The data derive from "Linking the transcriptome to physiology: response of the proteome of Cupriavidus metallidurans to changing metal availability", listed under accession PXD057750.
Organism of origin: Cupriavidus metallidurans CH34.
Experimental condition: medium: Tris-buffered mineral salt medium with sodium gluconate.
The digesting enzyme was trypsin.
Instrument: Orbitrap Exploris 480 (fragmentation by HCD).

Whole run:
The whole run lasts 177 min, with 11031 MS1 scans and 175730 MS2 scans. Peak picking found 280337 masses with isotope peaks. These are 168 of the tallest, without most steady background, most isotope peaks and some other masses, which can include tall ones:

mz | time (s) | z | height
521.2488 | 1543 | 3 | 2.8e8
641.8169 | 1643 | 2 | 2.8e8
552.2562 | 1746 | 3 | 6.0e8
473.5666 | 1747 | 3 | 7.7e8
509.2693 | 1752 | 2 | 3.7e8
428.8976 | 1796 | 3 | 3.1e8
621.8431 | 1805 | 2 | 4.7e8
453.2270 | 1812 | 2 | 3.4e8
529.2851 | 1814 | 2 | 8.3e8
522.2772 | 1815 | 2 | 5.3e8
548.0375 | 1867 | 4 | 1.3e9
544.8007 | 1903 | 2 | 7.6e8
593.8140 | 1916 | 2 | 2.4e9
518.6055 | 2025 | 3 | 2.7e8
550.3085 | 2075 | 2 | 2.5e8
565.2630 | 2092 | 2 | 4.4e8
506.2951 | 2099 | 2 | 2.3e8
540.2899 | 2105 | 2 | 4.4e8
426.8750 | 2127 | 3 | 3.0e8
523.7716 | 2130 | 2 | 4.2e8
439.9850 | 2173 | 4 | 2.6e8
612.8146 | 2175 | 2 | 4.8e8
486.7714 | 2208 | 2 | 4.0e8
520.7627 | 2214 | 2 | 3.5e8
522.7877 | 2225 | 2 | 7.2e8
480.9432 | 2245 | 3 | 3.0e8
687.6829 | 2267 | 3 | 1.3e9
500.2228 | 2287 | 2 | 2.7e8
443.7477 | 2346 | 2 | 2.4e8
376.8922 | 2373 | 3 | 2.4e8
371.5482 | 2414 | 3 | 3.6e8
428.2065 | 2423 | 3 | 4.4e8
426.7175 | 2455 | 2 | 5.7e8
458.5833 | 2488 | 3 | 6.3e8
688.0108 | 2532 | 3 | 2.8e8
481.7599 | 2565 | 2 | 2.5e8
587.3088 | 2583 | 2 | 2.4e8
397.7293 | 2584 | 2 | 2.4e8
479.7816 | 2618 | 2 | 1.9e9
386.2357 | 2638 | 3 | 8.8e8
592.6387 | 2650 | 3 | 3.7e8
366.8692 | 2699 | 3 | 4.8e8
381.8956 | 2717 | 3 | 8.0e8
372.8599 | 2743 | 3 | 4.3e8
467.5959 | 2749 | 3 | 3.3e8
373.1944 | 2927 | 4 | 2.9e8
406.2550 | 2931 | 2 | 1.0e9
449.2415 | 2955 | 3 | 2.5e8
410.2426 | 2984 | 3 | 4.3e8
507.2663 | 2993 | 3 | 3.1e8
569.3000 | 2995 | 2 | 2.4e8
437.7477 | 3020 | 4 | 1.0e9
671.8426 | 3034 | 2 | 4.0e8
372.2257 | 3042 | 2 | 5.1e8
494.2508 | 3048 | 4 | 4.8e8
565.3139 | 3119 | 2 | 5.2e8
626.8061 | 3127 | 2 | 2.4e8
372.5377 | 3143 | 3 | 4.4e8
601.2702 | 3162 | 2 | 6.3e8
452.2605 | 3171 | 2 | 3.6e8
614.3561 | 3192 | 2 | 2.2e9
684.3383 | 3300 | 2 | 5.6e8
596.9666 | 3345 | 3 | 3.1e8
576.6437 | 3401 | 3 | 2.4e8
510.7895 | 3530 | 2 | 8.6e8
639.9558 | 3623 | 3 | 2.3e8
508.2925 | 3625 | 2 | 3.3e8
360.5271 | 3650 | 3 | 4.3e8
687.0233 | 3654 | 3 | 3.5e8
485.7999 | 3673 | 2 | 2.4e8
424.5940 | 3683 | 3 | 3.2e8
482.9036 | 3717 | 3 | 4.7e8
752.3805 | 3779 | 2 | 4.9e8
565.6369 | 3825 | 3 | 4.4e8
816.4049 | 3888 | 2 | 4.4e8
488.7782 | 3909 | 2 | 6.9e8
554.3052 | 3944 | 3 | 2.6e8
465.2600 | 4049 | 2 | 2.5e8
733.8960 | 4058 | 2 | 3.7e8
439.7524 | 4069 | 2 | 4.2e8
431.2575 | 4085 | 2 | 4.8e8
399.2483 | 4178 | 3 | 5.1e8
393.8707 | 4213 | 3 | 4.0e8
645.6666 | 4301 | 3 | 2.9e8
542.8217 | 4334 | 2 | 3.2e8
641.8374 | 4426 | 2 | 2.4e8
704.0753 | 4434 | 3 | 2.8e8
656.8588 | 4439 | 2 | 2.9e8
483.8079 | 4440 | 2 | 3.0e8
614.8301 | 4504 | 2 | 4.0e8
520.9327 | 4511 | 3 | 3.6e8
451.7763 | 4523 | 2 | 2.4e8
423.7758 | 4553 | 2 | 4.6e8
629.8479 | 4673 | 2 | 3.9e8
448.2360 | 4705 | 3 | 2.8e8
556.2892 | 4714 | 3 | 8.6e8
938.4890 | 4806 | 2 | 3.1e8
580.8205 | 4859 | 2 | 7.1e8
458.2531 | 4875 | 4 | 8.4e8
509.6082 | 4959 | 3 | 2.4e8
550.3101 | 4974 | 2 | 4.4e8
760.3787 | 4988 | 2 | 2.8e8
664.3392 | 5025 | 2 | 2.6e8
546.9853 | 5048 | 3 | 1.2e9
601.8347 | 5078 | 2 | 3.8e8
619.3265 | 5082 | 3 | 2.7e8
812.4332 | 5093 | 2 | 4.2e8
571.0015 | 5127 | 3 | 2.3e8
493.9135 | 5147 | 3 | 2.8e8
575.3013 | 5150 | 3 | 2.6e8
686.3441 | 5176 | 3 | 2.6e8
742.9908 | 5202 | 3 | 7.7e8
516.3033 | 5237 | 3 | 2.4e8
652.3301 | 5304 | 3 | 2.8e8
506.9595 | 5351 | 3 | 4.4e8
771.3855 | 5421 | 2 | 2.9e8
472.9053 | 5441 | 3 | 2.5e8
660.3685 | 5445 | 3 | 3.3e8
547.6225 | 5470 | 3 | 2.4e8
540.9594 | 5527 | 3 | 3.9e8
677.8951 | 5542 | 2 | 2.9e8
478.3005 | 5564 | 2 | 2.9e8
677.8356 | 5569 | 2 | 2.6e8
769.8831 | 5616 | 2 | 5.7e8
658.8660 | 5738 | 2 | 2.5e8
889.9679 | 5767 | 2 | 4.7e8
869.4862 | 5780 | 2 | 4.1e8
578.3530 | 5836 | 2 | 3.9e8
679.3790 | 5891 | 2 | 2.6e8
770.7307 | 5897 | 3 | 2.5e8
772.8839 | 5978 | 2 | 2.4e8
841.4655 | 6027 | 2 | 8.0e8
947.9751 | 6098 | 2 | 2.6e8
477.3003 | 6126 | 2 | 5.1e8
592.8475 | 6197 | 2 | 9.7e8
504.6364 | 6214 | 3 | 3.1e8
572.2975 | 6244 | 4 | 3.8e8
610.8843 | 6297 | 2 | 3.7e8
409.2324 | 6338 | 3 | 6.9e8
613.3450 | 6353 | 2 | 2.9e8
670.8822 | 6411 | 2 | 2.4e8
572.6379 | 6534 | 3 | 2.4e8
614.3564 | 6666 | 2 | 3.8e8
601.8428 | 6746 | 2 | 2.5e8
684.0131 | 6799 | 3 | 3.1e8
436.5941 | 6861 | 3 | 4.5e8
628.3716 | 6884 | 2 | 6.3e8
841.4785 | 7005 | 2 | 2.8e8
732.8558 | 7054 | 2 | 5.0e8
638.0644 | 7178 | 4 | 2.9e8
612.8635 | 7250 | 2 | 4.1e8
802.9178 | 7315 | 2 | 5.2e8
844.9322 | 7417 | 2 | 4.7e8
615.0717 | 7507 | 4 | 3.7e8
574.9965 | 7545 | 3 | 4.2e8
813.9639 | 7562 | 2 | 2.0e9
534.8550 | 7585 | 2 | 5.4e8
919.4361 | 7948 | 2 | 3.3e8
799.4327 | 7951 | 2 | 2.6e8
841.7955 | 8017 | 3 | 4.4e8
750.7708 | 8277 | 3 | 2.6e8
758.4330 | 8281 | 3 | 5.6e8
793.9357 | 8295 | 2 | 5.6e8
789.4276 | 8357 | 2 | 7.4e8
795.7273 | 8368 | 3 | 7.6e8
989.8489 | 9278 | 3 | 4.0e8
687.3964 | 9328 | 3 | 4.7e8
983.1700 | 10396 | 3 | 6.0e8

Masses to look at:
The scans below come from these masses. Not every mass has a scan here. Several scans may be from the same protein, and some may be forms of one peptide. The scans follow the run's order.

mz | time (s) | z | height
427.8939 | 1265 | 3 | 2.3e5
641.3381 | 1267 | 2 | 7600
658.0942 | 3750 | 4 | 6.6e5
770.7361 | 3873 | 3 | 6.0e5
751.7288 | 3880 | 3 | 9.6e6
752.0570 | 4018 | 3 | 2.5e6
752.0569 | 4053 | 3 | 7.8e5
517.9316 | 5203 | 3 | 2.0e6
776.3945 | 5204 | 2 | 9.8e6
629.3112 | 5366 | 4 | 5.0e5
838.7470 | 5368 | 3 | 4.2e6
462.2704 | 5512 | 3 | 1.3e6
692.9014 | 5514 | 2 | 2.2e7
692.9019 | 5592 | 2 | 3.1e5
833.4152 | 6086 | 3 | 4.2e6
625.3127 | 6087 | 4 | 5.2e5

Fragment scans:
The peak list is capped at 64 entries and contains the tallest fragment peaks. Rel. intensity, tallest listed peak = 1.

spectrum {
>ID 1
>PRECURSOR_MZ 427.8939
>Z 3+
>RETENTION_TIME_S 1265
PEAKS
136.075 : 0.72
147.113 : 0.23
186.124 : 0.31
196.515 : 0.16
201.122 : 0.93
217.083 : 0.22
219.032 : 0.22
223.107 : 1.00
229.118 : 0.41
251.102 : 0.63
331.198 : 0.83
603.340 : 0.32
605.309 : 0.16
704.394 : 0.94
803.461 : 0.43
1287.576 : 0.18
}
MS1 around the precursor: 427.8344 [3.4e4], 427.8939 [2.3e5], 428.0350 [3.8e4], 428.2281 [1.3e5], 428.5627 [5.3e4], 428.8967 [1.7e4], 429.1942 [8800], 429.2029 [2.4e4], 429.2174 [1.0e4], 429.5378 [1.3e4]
Marked peaks:
m/z 147.113: y1
m/z 331.198: y3
m/z 603.340: y6
m/z 704.394: y7
m/z 803.461: y8
m/z 229.118: b2
m/z 201.122: a2
m/z 186.124: internal-GK
m/z 217.083: internal-ES
m/z 223.107: internal-SY-CO
m/z 251.102: internal-SY
m/z 136.075: Imm-Y
Best candidate: VESYVTSGKPSK
Reliability: 0.99
From: DUF4198 domain-containing protein (Rmet_5638, Q1LBH9)

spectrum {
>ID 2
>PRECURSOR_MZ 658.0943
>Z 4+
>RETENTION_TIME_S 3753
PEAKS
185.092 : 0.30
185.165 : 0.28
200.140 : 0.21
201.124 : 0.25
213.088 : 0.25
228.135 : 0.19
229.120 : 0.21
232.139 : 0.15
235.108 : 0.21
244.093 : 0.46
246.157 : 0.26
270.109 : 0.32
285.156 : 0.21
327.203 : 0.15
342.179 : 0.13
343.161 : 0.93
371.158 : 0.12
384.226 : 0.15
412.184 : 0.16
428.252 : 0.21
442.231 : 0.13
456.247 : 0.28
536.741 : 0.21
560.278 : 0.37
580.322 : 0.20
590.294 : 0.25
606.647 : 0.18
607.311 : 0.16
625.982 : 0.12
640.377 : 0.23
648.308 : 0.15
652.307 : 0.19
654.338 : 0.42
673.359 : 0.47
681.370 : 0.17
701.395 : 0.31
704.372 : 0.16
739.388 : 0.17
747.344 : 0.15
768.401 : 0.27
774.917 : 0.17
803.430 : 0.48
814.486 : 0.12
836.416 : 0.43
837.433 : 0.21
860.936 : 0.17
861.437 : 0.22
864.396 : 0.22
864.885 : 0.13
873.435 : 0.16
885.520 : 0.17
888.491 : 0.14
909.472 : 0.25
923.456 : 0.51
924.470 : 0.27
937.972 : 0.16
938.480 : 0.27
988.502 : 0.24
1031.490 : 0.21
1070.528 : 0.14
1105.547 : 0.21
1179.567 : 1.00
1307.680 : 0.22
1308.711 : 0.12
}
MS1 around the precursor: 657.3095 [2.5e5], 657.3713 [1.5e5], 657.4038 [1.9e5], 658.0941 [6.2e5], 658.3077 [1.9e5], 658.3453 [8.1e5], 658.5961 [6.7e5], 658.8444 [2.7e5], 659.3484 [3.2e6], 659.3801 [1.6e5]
Marked peaks:
m/z 580.322: y4
m/z 681.370: y5
m/z 768.401: y6
m/z 1179.567: y10
m/z 590.294: y10^2
m/z 1307.680: y11
m/z 654.338: y11^2
m/z 739.388: y13^2
m/z 774.917: y14^2
m/z 803.430: y15^2
m/z 860.936: y16^2
m/z 909.472: y17^2
m/z 606.647: y17^3
m/z 937.972: y18^2
m/z 988.502: y19^2
m/z 229.120: b2
m/z 343.161: b3
m/z 456.247: b4
m/z 201.124: a2
m/z 428.252: a4
m/z 244.093: internal-DGA
m/z 270.109: internal-GPD
m/z 327.203: internal-NLV
m/z 371.158: internal-TGPD
m/z 412.184: internal-PENA
m/z 442.231: internal-DNLV
m/z 861.437: y16^2 isotope
m/z 938.480: y18^2 isotope
Best candidate: LDNLVVTGPDGAAVKPENASTGK(+57.02)YR
Reliability: 0.70
Not ruled out: anything else (0.30)
From: DUF4198 domain-containing protein (Rmet_5638, Q1LBH9), if the peptide is right

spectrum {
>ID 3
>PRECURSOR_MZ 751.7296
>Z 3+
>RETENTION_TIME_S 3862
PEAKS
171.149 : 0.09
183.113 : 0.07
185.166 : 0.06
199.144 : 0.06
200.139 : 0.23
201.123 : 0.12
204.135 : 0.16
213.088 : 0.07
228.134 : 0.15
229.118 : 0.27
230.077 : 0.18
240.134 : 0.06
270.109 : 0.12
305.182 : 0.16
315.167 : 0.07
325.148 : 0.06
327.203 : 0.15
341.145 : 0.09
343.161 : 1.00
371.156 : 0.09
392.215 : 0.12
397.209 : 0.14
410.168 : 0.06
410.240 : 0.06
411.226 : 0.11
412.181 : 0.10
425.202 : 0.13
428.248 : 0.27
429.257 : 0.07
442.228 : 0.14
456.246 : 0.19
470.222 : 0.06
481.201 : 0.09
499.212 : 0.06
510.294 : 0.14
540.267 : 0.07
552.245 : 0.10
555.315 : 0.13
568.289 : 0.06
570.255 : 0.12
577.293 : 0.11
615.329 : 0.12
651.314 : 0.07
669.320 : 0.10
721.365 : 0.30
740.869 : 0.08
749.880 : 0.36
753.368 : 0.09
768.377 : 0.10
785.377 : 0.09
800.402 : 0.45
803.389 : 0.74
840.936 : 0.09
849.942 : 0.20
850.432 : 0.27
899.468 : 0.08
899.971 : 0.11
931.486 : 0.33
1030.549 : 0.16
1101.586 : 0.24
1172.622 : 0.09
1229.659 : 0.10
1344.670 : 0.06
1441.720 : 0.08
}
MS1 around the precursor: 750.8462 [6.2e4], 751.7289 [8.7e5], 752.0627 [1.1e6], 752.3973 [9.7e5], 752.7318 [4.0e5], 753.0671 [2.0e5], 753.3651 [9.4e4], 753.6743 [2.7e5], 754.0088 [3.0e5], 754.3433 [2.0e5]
Marked peaks:
m/z 204.135: y2
m/z 305.182: y3
m/z 392.215: y4
m/z 577.293: y6
m/z 803.389: y8
m/z 931.486: y9
m/z 1030.549: y10
m/z 1101.586: y11
m/z 1172.622: y12
m/z 1229.659: y13
m/z 615.329: y13^2
m/z 1344.670: y14
m/z 1441.720: y15
m/z 721.365: y15^2
m/z 749.880: y16^2
m/z 800.402: y17^2
m/z 849.942: y18^2
m/z 899.468: y19^2
m/z 229.118: b2
m/z 343.161: b3
m/z 456.246: b4
m/z 555.315: b5
m/z 785.377: y8-H2O
m/z 740.869: y16-H2O^2
m/z 840.936: y18-H2O^2
m/z 325.148: b3-H2O
m/z 201.123: a2
m/z 315.167: a3
m/z 428.248: a4
m/z 171.149: internal-VV-CO
m/z 199.144: internal-VV
m/z 200.139: internal-NL-CO
m/z 213.088: internal-PD
m/z 228.134: internal-NL
m/z 230.077: internal-DN
m/z 270.109: internal-GPD
m/z 327.203: internal-NLV
m/z 341.145: internal-PEN
m/z 371.156: internal-TGPD
m/z 412.181: internal-PENA
m/z 442.228: internal-DNLV
m/z 499.212: internal-PENAS
m/z 899.971: y19^2 isotope
Best candidate: LDNLVVTGPDGAAVKPENASTGK
Reliability: 0.99
From: DUF4198 domain-containing protein (Rmet_5638, Q1LBH9)

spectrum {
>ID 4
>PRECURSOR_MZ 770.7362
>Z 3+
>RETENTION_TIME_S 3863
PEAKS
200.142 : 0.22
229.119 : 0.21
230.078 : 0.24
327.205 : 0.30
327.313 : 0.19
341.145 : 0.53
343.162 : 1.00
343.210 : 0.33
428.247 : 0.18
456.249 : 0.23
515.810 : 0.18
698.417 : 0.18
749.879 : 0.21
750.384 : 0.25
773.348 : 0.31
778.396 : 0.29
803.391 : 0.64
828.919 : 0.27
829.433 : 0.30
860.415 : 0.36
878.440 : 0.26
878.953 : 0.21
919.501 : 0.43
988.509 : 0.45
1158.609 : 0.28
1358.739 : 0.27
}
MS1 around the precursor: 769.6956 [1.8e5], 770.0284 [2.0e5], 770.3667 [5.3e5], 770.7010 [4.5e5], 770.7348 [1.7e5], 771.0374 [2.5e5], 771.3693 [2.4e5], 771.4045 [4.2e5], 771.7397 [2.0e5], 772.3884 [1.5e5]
Marked peaks:
m/z 803.391: y8
m/z 988.509: y9
m/z 1158.609: y11
m/z 749.879: y15^2
m/z 778.396: y16^2
m/z 828.919: y17^2
m/z 878.440: y18^2
m/z 229.119: b2
m/z 343.162: b3
m/z 456.249: b4
m/z 230.078: internal-DN
m/z 327.205: internal-NLV
m/z 341.145: internal-PEN
m/z 750.384: y15^2 isotope
Best candidate: LDNLVVTGPDGAAVK(+57.02)PENASTGK
Reliability: 0.30
Not ruled out: anything else (0.70)
From: DUF4198 domain-containing protein (Rmet_5638, Q1LBH9), if the peptide is right

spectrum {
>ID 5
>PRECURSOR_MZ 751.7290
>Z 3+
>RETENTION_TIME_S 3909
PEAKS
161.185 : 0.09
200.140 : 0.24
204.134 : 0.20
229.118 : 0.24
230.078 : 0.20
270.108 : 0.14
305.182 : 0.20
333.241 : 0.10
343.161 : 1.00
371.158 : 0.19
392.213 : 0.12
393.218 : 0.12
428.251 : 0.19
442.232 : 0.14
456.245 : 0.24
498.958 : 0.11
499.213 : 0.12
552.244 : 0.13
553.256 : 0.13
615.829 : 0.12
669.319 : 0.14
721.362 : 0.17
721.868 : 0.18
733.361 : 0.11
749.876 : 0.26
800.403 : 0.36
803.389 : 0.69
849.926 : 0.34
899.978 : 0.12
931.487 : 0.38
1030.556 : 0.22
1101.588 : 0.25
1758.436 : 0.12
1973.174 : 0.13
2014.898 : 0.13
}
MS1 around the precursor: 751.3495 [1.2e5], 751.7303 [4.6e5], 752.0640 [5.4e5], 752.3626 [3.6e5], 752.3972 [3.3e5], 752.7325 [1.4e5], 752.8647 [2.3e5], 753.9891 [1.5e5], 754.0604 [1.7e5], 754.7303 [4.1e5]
Same precursor as scan 3. Recurring here: scan 3's y8, y9, y10, y11, y15^2, y16^2, y17^2 and y18^2.
Marked peaks:
m/z 204.134: y2
m/z 305.182: y3
m/z 392.213: y4
m/z 803.389: y8
m/z 931.487: y9
m/z 1030.556: y10
m/z 1101.588: y11
m/z 721.362: y15^2
m/z 749.876: y16^2
m/z 800.403: y17^2
m/z 849.926: y18^2
m/z 229.118: b2
m/z 343.161: b3
m/z 456.245: b4
m/z 428.251: a4
m/z 230.078: internal-DN
m/z 270.108: internal-GPD
m/z 371.158: internal-TGPD
m/z 442.232: internal-DNLV
m/z 499.213: internal-PENAS
m/z 721.868: y15^2 isotope
Best candidate: LDNLVVTGPDGAAVKPENASTGK
Reliability: 0.99
From: DUF4198 domain-containing protein (Rmet_5638, Q1LBH9)

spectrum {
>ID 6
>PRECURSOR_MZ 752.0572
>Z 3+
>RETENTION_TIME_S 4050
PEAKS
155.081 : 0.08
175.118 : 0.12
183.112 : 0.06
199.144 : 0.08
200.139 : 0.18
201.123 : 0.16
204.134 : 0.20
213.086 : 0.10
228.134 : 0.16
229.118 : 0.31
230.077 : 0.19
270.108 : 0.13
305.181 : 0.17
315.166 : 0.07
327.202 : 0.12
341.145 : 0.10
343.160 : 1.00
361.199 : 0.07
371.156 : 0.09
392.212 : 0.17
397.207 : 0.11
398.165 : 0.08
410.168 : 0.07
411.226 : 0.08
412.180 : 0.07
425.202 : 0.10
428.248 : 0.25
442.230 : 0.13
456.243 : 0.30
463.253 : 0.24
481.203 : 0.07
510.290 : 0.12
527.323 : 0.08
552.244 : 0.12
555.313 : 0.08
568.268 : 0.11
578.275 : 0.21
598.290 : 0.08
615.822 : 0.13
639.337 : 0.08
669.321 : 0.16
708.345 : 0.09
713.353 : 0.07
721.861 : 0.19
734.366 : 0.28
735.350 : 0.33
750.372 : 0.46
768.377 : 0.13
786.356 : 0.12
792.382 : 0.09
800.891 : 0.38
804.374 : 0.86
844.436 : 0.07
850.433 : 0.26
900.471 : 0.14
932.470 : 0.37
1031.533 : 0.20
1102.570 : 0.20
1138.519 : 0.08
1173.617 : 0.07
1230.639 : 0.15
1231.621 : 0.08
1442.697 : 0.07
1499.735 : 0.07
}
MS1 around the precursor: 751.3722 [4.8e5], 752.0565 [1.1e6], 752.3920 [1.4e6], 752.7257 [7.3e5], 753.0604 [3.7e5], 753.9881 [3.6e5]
Compared with scan 3, this peptide measures about 0.98 Da heavier. Recurring here: scan 3's b2, b3, b4, b5, y2, y3 and y4. Moved by the same mass: that scan's y6 to 578.275, y8 to 804.374, y9 to 932.470, y10 to 1031.533, y11 to 1102.570.
Marked peaks:
m/z 204.134: y2
m/z 305.181: y3
m/z 392.212: y4
m/z 463.253: y5
m/z 578.275: y6
m/z 804.374: y8
m/z 932.470: y9
m/z 1031.533: y10
m/z 1102.570: y11
m/z 1173.617: y12
m/z 1230.639: y13
m/z 615.822: y13^2
m/z 1442.697: y15
m/z 721.861: y15^2
m/z 1499.735: y16
m/z 750.372: y16^2
m/z 800.891: y17^2
m/z 850.433: y18^2
m/z 229.118: b2
m/z 343.160: b3
m/z 456.243: b4
m/z 555.313: b5
m/z 786.356: y8-H2O
m/z 713.353: y15-NH3^2
m/z 792.382: y17-NH3^2
m/z 201.123: a2
m/z 315.166: a3
m/z 428.248: a4
m/z 155.081: internal-GP
m/z 199.144: internal-VV
m/z 200.139: internal-NL-CO
m/z 213.086: internal-PD
m/z 228.134: internal-NL
m/z 230.077: internal-DN
m/z 270.108: internal-GPD
m/z 327.202: internal-NLV
m/z 341.145: internal-PDGA
m/z 371.156: internal-TGPD
m/z 412.180: internal-PDGAA
m/z 442.230: internal-DNLV
Best candidate: LDNLVVTGPDGAAVKPEN(+0.98)ASTGK
Reliability: 0.99
From: DUF4198 domain-containing protein (Rmet_5638, Q1LBH9)

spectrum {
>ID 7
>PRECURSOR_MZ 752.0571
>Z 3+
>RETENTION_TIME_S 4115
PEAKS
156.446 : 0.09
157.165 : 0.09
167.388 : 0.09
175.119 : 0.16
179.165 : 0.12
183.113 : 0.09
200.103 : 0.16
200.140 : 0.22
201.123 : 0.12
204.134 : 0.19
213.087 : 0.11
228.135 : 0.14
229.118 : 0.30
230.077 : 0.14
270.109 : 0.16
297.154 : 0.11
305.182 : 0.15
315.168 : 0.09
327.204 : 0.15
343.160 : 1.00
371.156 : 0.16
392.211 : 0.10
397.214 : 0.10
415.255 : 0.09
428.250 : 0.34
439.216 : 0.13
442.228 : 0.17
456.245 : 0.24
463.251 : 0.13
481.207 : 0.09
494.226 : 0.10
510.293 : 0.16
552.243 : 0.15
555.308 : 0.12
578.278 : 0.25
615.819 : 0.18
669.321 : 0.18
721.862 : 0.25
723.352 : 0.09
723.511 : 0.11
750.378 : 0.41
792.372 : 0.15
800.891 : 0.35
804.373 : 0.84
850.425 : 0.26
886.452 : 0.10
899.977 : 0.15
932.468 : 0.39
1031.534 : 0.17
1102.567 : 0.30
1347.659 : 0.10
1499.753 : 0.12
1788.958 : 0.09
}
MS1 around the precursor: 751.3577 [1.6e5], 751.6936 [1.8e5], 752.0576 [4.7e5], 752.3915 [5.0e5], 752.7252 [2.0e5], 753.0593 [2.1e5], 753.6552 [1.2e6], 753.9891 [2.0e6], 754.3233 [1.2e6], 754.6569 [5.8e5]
The same precursor as scan 6. Shared peaks include that scan's y10, y11, y13^2, y15^2, y16, y16^2, y17^2 and y18^2.
Marked peaks:
m/z 204.134: y2
m/z 305.182: y3
m/z 392.211: y4
m/z 463.251: y5
m/z 578.278: y6
m/z 804.373: y8
m/z 932.468: y9
m/z 1031.534: y10
m/z 1102.567: y11
m/z 615.819: y13^2
m/z 721.862: y15^2
m/z 1499.753: y16
m/z 750.378: y16^2
m/z 800.891: y17^2
m/z 850.425: y18^2
m/z 899.977: y19^2
m/z 229.118: b2
m/z 343.160: b3
m/z 456.245: b4
m/z 555.308: b5
m/z 792.372: y17-NH3^2
m/z 439.216: b4-NH3
m/z 201.123: a2
m/z 315.168: a3
m/z 428.250: a4
m/z 200.103: internal-GAA
m/z 200.140: internal-NL-CO
m/z 213.087: internal-PD
m/z 228.135: internal-NL
m/z 230.077: internal-DN
m/z 270.109: internal-GPD
m/z 327.204: internal-NLV
m/z 371.156: internal-TGPD
m/z 442.228: internal-DNLV
Best candidate: LDNLVVTGPDGAAVKPEN(+0.98)ASTGK
Reliability: 0.99
From: DUF4198 domain-containing protein (Rmet_5638, Q1LBH9)

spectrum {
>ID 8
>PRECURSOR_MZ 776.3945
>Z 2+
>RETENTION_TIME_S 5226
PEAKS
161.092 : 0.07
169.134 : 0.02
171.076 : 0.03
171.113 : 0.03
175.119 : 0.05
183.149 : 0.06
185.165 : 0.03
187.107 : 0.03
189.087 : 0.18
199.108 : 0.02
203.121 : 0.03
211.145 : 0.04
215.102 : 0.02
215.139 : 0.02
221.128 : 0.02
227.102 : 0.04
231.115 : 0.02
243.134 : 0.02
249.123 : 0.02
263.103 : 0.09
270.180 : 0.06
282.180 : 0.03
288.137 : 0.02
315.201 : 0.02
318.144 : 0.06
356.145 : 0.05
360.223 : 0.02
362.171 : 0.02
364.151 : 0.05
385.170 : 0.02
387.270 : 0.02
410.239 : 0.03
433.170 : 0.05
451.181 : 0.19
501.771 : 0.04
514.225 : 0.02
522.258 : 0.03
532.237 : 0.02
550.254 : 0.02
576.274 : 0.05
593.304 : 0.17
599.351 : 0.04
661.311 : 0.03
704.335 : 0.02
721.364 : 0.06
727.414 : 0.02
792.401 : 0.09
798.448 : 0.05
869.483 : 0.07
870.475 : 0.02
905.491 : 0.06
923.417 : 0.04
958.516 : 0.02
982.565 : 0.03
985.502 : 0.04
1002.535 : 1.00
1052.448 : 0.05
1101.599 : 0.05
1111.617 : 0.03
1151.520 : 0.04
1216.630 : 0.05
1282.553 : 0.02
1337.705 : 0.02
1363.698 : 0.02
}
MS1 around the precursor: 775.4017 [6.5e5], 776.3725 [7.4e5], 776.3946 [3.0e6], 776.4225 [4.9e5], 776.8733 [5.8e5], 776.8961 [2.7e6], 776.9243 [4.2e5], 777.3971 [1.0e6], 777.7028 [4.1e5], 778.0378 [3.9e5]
Marked peaks:
m/z 175.119: y1
m/z 593.304: y5
m/z 721.364: y6
m/z 792.401: y7
m/z 905.491: y8
m/z 1002.535: y9
m/z 501.771: y9^2
m/z 1101.599: y10
m/z 1216.630: y11
m/z 1363.698: y12
m/z 189.087: b2
m/z 451.181: b4
m/z 550.254: b5
m/z 576.274: y5-NH3
m/z 704.335: y6-NH3
m/z 985.502: y9-NH3
m/z 171.076: b2-H2O
m/z 318.144: b3-H2O
m/z 433.170: b4-H2O
m/z 532.237: b5-H2O
m/z 161.092: a2
m/z 522.258: a5
m/z 183.149: internal-PL-CO
m/z 187.107: internal-DV-CO
m/z 211.145: internal-PL
m/z 215.102: internal-DV
m/z 221.128: internal-TF-CO
m/z 231.115: internal-TF-H2O
m/z 249.123: internal-TF
m/z 263.103: internal-FD
m/z 282.180: internal-PLA
m/z 362.171: internal-FDV
m/z 364.151: internal-TFD
m/z 410.239: internal-PLAQ
Best candidate: STFDVPLAQPGTYR
Reliability: 0.99
From: DUF4198 domain-containing protein (Rmet_5638, Q1LBH9)
Probable co-eluting peptide: ITPEELAAQPDLVR (2+, m/z 776.42): b2 215.139, y3 387.270, y5 599.351, y6 727.414, y7 798.448, y8 869.483, y9 982.565, y10 1111.617, y12 1337.705

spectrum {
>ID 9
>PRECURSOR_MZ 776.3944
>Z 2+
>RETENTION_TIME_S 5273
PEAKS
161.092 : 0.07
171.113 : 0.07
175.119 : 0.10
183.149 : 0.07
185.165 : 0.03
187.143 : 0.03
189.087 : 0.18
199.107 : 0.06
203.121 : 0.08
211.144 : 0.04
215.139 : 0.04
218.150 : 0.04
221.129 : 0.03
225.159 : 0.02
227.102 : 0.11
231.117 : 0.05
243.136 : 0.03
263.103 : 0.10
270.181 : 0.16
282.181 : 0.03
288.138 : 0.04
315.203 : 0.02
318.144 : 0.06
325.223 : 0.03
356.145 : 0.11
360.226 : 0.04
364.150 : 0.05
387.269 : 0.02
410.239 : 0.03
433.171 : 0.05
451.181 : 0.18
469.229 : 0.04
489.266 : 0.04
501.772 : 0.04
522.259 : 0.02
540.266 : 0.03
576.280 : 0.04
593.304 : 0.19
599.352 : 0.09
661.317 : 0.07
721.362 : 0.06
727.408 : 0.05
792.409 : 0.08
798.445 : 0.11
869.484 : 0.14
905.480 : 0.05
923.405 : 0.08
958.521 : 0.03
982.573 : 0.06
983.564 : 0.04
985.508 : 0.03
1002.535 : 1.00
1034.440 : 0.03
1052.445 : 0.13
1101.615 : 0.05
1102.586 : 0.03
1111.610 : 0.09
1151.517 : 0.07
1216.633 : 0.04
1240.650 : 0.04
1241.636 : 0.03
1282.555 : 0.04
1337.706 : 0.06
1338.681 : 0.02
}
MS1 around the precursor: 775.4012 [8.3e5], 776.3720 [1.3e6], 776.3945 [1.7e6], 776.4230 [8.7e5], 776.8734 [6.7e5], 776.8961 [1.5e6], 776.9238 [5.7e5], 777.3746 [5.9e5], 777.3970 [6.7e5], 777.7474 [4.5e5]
Same precursor as scan 8. Shared peaks include that scan's b4, y1, y5, y6, y8, y9, y9^2 and y11.
Marked peaks:
m/z 175.119: y1
m/z 593.304: y5
m/z 721.362: y6
m/z 905.480: y8
m/z 1002.535: y9
m/z 501.772: y9^2
m/z 1216.633: y11
m/z 189.087: b2
m/z 451.181: b4
m/z 576.280: y5-NH3
m/z 985.508: y9-NH3
m/z 318.144: b3-H2O
m/z 433.171: b4-H2O
m/z 161.092: a2
m/z 183.149: internal-PL-CO
m/z 211.144: internal-PL
m/z 263.103: internal-FD
m/z 282.181: internal-PLA
m/z 364.150: internal-TFD
m/z 410.239: internal-PLAQ
Best candidate: STFDVPLAQPGTYR
Reliability: 0.99
From: DUF4198 domain-containing protein (Rmet_5638, Q1LBH9)
Probable co-eluting peptide: IGVMVEFDGDEAAAK (2+, m/z 776.37): b2 171.113, y2 218.150, b3 270.181, y4 360.226, y5 489.266, y7 661.317, y9 923.405, y10 1052.445, y11 1151.517, y12 1282.555

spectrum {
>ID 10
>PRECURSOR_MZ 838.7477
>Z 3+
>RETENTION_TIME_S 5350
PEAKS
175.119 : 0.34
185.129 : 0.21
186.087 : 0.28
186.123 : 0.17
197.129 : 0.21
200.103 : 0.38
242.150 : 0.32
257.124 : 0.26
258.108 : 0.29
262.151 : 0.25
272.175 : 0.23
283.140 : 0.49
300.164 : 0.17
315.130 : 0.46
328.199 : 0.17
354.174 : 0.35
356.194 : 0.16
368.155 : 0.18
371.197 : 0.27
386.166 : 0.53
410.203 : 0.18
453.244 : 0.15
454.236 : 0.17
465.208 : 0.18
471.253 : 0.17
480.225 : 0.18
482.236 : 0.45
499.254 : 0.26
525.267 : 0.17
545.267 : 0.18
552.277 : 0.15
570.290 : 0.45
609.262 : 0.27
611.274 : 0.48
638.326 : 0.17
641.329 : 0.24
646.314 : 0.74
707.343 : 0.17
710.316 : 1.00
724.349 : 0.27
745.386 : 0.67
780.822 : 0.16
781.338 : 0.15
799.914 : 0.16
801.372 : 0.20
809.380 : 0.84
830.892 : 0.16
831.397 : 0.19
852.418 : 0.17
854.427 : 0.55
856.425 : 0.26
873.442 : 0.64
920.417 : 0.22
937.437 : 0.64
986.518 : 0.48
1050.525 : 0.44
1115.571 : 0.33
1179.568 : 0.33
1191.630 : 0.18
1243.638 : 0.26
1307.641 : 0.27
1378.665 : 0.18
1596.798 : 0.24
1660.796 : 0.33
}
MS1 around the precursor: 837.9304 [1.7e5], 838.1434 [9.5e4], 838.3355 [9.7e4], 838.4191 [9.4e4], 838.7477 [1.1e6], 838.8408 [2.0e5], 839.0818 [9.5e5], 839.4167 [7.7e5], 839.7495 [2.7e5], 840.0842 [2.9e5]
Marked peaks:
m/z 175.119: y1
m/z 262.151: y2
m/z 480.225: y4
m/z 609.262: y5
m/z 710.316: y6
m/z 809.380: y7
m/z 937.437: y8
m/z 1050.525: y9
m/z 1179.568: y10
m/z 1307.641: y11
m/z 1378.665: y12
m/z 1660.796: y15
m/z 830.892: y15^2
m/z 200.103: b3
m/z 315.130: b4
m/z 386.166: b5
m/z 499.254: b6
m/z 570.290: b7
m/z 641.329: b8
m/z 854.427: b10
m/z 545.267: y5-CH4SO
m/z 646.314: y6-CH4SO
m/z 745.386: y7-CH4SO
m/z 873.442: y8-CH4SO
m/z 920.417: y8-NH3
m/z 1115.571: y10-CH4SO
m/z 1596.798: y15-CH4SO
m/z 368.155: b5-H2O
m/z 552.277: b7-H2O
m/z 471.253: a6
m/z 185.129: internal-AL
m/z 186.087: internal-AN
m/z 197.129: internal-VP
m/z 242.150: internal-LQ
m/z 257.124: internal-AAN
m/z 258.108: internal-QE
m/z 283.140: internal-PAN
m/z 356.194: internal-AANV
m/z 482.236: internal-PANAQ
m/z 611.274: internal-PANAQE
m/z 831.397: y15^2 isotope
Best candidate: GAADALAANVPANAQELQVTEM(+15.99)ASR
Reliability: 0.99
From: DUF4198 domain-containing protein (Rmet_5638, Q1LBH9)

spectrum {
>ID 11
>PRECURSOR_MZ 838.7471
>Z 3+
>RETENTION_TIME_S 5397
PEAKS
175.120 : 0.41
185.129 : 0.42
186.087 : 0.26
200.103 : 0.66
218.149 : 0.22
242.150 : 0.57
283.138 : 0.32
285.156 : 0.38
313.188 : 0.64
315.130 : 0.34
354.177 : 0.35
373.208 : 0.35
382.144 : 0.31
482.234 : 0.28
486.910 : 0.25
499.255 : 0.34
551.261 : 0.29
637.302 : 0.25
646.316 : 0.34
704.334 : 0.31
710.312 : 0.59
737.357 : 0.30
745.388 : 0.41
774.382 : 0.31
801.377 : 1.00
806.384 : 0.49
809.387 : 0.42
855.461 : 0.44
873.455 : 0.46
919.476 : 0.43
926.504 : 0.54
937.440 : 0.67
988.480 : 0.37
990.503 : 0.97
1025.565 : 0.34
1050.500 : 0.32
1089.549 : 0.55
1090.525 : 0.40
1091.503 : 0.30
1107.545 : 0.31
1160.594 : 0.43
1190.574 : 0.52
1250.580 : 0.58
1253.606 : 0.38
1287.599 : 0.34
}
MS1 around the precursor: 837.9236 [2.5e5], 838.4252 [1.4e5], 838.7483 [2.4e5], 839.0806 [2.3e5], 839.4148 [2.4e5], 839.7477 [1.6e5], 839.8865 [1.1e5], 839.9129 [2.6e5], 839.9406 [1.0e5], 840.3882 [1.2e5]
Same precursor as scan 10. Shared peaks include scan 10's b3, b4, b6, y1, y6, y7 and y8.
Marked peaks:
m/z 175.120: y1
m/z 710.312: y6
m/z 809.387: y7
m/z 937.440: y8
m/z 200.103: b3
m/z 315.130: b4
m/z 499.255: b6
m/z 646.316: y6-CH4SO
m/z 745.388: y7-CH4SO
m/z 737.357: b9-H2O
m/z 1190.574: b14-NH3
m/z 283.138: internal-PAN
m/z 285.156: internal-ANV
m/z 354.177: internal-PANA
m/z 482.234: internal-PANAQ
Best candidate: GAADALAANVPANAQELQVTEM(+15.99)ASR
Reliability: 0.90
From: DUF4198 domain-containing protein (Rmet_5638, Q1LBH9)

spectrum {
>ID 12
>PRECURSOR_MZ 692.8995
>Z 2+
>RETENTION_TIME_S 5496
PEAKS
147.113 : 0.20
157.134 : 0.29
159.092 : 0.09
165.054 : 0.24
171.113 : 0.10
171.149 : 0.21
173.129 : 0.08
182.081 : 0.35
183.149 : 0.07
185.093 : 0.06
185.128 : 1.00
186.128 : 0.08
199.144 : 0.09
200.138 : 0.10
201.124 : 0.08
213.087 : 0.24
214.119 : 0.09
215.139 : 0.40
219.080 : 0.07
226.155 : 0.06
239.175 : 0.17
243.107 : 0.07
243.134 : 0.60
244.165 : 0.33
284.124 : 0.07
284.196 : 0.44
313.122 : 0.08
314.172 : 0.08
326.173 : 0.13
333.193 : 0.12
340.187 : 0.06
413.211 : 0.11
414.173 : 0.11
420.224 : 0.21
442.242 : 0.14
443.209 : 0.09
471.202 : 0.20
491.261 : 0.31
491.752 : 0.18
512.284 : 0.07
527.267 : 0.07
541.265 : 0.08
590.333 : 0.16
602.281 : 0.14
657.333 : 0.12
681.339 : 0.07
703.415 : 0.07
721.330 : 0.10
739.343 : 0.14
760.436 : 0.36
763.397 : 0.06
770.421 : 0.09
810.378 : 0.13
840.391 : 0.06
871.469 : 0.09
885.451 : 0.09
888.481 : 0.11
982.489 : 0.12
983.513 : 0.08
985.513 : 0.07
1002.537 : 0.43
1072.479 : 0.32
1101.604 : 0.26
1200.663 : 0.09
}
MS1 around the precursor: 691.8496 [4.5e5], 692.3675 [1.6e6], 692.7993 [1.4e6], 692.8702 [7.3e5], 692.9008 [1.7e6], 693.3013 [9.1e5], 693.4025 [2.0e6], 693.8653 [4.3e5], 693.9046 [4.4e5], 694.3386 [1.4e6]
Marked peaks:
m/z 147.113: y1
m/z 333.193: y2
m/z 420.224: y3
m/z 491.261: y4
m/z 590.333: y5
m/z 703.415: y6
m/z 760.436: y7
m/z 1002.537: y9
m/z 1101.604: y10
m/z 1200.663: y11
m/z 185.128: b2
m/z 284.196: b3
m/z 871.469: y8-NH3
m/z 985.513: y9-NH3
m/z 157.134: a2
m/z 159.092: Imm-W
Best candidate: IAVVNQGLVASWK
Reliability: 0.99
From: DUF4198 domain-containing protein (Rmet_5638, Q1LBH9)

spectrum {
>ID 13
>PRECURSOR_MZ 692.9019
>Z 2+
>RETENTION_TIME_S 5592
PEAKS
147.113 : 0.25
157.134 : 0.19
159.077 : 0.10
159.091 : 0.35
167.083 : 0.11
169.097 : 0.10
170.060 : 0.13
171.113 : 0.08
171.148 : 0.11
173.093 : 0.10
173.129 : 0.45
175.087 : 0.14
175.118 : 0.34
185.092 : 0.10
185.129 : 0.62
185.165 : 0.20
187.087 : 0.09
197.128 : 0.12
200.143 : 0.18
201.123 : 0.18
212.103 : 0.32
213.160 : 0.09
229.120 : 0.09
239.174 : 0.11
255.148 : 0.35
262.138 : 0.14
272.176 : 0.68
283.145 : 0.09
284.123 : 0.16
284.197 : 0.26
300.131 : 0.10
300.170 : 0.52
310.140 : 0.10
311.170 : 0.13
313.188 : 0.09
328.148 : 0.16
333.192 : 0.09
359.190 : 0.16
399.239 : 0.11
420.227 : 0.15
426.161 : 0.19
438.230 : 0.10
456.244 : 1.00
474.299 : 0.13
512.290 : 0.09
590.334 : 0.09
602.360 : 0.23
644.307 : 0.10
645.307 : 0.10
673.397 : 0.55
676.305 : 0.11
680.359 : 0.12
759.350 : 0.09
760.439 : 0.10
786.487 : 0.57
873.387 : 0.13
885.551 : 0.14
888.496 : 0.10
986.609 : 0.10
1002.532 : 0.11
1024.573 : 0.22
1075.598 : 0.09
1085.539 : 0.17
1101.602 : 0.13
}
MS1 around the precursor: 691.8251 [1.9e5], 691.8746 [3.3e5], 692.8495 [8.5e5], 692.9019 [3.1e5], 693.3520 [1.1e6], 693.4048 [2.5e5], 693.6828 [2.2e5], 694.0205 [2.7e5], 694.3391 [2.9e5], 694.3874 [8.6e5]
The same precursor as scan 12, but 2 min later. Recurring here: scan 12's b3, y1, y2, y3, y5, y7, y9 and y10.
Marked peaks:
m/z 147.113: y1
m/z 333.192: y2
m/z 420.227: y3
m/z 590.334: y5
m/z 760.439: y7
m/z 888.496: y8
m/z 1002.532: y9
m/z 1101.602: y10
m/z 185.129: b2
m/z 284.197: b3
m/z 157.134: a2
m/z 159.091: Imm-W
Best candidate: IAVVNQGLVASWK
Reliability: 0.99
From: DUF4198 domain-containing protein (Rmet_5638, Q1LBH9)
Probable co-eluting peptide: TSDNAGDGTTTATVLAQSIVR (3+, m/z 693.35): y1 175.118, y5 602.360, y6 673.397, y7 786.487, y8 885.551

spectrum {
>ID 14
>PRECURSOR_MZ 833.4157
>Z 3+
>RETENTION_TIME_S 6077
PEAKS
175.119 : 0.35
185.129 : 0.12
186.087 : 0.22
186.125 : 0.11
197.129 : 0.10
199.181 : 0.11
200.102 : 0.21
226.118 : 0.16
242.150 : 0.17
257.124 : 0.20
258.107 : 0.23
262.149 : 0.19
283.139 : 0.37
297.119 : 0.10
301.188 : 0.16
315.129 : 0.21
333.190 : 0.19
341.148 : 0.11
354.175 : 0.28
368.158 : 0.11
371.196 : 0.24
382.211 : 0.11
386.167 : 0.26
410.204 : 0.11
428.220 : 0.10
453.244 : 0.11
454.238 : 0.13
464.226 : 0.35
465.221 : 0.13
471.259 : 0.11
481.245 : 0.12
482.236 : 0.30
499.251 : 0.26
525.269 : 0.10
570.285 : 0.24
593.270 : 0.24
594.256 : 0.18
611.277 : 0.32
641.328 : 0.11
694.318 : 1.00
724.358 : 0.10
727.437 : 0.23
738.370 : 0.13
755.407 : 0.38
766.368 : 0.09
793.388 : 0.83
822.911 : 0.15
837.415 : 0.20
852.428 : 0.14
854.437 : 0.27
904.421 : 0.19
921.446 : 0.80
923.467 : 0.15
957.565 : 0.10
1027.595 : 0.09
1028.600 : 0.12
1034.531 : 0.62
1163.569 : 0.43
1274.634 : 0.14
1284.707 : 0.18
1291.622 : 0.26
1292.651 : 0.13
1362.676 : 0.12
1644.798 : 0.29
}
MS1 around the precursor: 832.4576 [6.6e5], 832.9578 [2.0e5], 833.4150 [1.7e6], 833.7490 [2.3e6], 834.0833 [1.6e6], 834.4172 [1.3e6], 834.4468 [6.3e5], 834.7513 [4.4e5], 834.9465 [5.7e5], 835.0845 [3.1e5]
Compared with scan 11, the neutral mass is about 15.99 Da lighter. The peaks in common include scan 11's b3, b4, b6 and y1. Shifted by that mass: that scan's y6 to 694.318, y7 to 793.388, y8 to 921.446.
Marked peaks:
m/z 175.119: y1
m/z 262.149: y2
m/z 333.190: y3
m/z 464.226: y4
m/z 593.270: y5
m/z 694.318: y6
m/z 793.388: y7
m/z 921.446: y8
m/z 1034.531: y9
m/z 1163.569: y10
m/z 1291.622: y11
m/z 1362.676: y12
m/z 1644.798: y15
m/z 822.911: y15^2
m/z 200.102: b3
m/z 315.129: b4
m/z 386.167: b5
m/z 499.251: b6
m/z 570.285: b7
m/z 641.328: b8
m/z 854.437: b10
m/z 904.421: y8-NH3
m/z 297.119: b4-H2O
m/z 368.158: b5-H2O
m/z 481.245: b6-H2O
m/z 837.415: b10-NH3
m/z 471.259: a6
m/z 185.129: internal-AL
m/z 186.087: internal-AN
m/z 197.129: internal-VP
m/z 242.150: internal-LQ
m/z 257.124: internal-AAN
m/z 258.107: internal-QE
m/z 283.139: internal-PAN
m/z 354.175: internal-PANA
m/z 382.211: internal-ANVP
m/z 482.236: internal-PANAQ
m/z 611.277: internal-PANAQE
Best candidate: GAADALAANVPANAQELQVTEMASR
Reliability: 0.99
From: DUF4198 domain-containing protein (Rmet_5638, Q1LBH9)

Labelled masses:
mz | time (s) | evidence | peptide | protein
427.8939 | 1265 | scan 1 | VESYVTSGKPSK | DUF4198 domain-containing protein (Q1LBH9)
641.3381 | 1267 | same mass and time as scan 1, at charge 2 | VESYVTSGKPSK | DUF4198 domain-containing protein (Q1LBH9)
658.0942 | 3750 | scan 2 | LDNLVVTGPDGAAVKPENASTGK(+57.02)YR (uncertain) | DUF4198 domain-containing protein (Q1LBH9), if the peptide is right
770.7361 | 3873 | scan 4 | LDNLVVTGPDGAAVK(+57.02)PENASTGK (only a guess) | DUF4198 domain-containing protein (Q1LBH9), if the peptide is right
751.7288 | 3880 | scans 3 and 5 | LDNLVVTGPDGAAVKPENASTGK | DUF4198 domain-containing protein (Q1LBH9)
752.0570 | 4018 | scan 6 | LDNLVVTGPDGAAVKPEN(+0.98)ASTGK | DUF4198 domain-containing protein (Q1LBH9)
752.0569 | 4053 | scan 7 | LDNLVVTGPDGAAVKPEN(+0.98)ASTGK | DUF4198 domain-containing protein (Q1LBH9)
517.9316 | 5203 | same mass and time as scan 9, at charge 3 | STFDVPLAQPGTYR | DUF4198 domain-containing protein (Q1LBH9)
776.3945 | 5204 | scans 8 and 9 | STFDVPLAQPGTYR | DUF4198 domain-containing protein (Q1LBH9)
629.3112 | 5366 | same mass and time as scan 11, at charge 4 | GAADALAANVPANAQELQVTEM(+15.99)ASR | DUF4198 domain-containing protein (Q1LBH9)
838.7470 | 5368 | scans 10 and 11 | GAADALAANVPANAQELQVTEM(+15.99)ASR | DUF4198 domain-containing protein (Q1LBH9)
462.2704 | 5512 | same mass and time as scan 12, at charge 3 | IAVVNQGLVASWK | DUF4198 domain-containing protein (Q1LBH9)
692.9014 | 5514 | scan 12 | IAVVNQGLVASWK | DUF4198 domain-containing protein (Q1LBH9)
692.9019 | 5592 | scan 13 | IAVVNQGLVASWK | DUF4198 domain-containing protein (Q1LBH9)
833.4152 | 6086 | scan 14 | GAADALAANVPANAQELQVTEMASR | DUF4198 domain-containing protein (Q1LBH9)
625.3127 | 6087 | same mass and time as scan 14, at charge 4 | GAADALAANVPANAQELQVTEMASR | DUF4198 domain-containing protein (Q1LBH9)

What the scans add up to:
- Scans 1, 3, 5, 6, 7, 8, 9, 10, 11, 12, 13 and 14: 5 peptides of DUF4198 domain-containing protein (Rmet_5638, Q1LBH9). These scans cover residues 69-91, 94-120 and 130-166 of its 277 residues. Scans 2 and 4 may belong here too.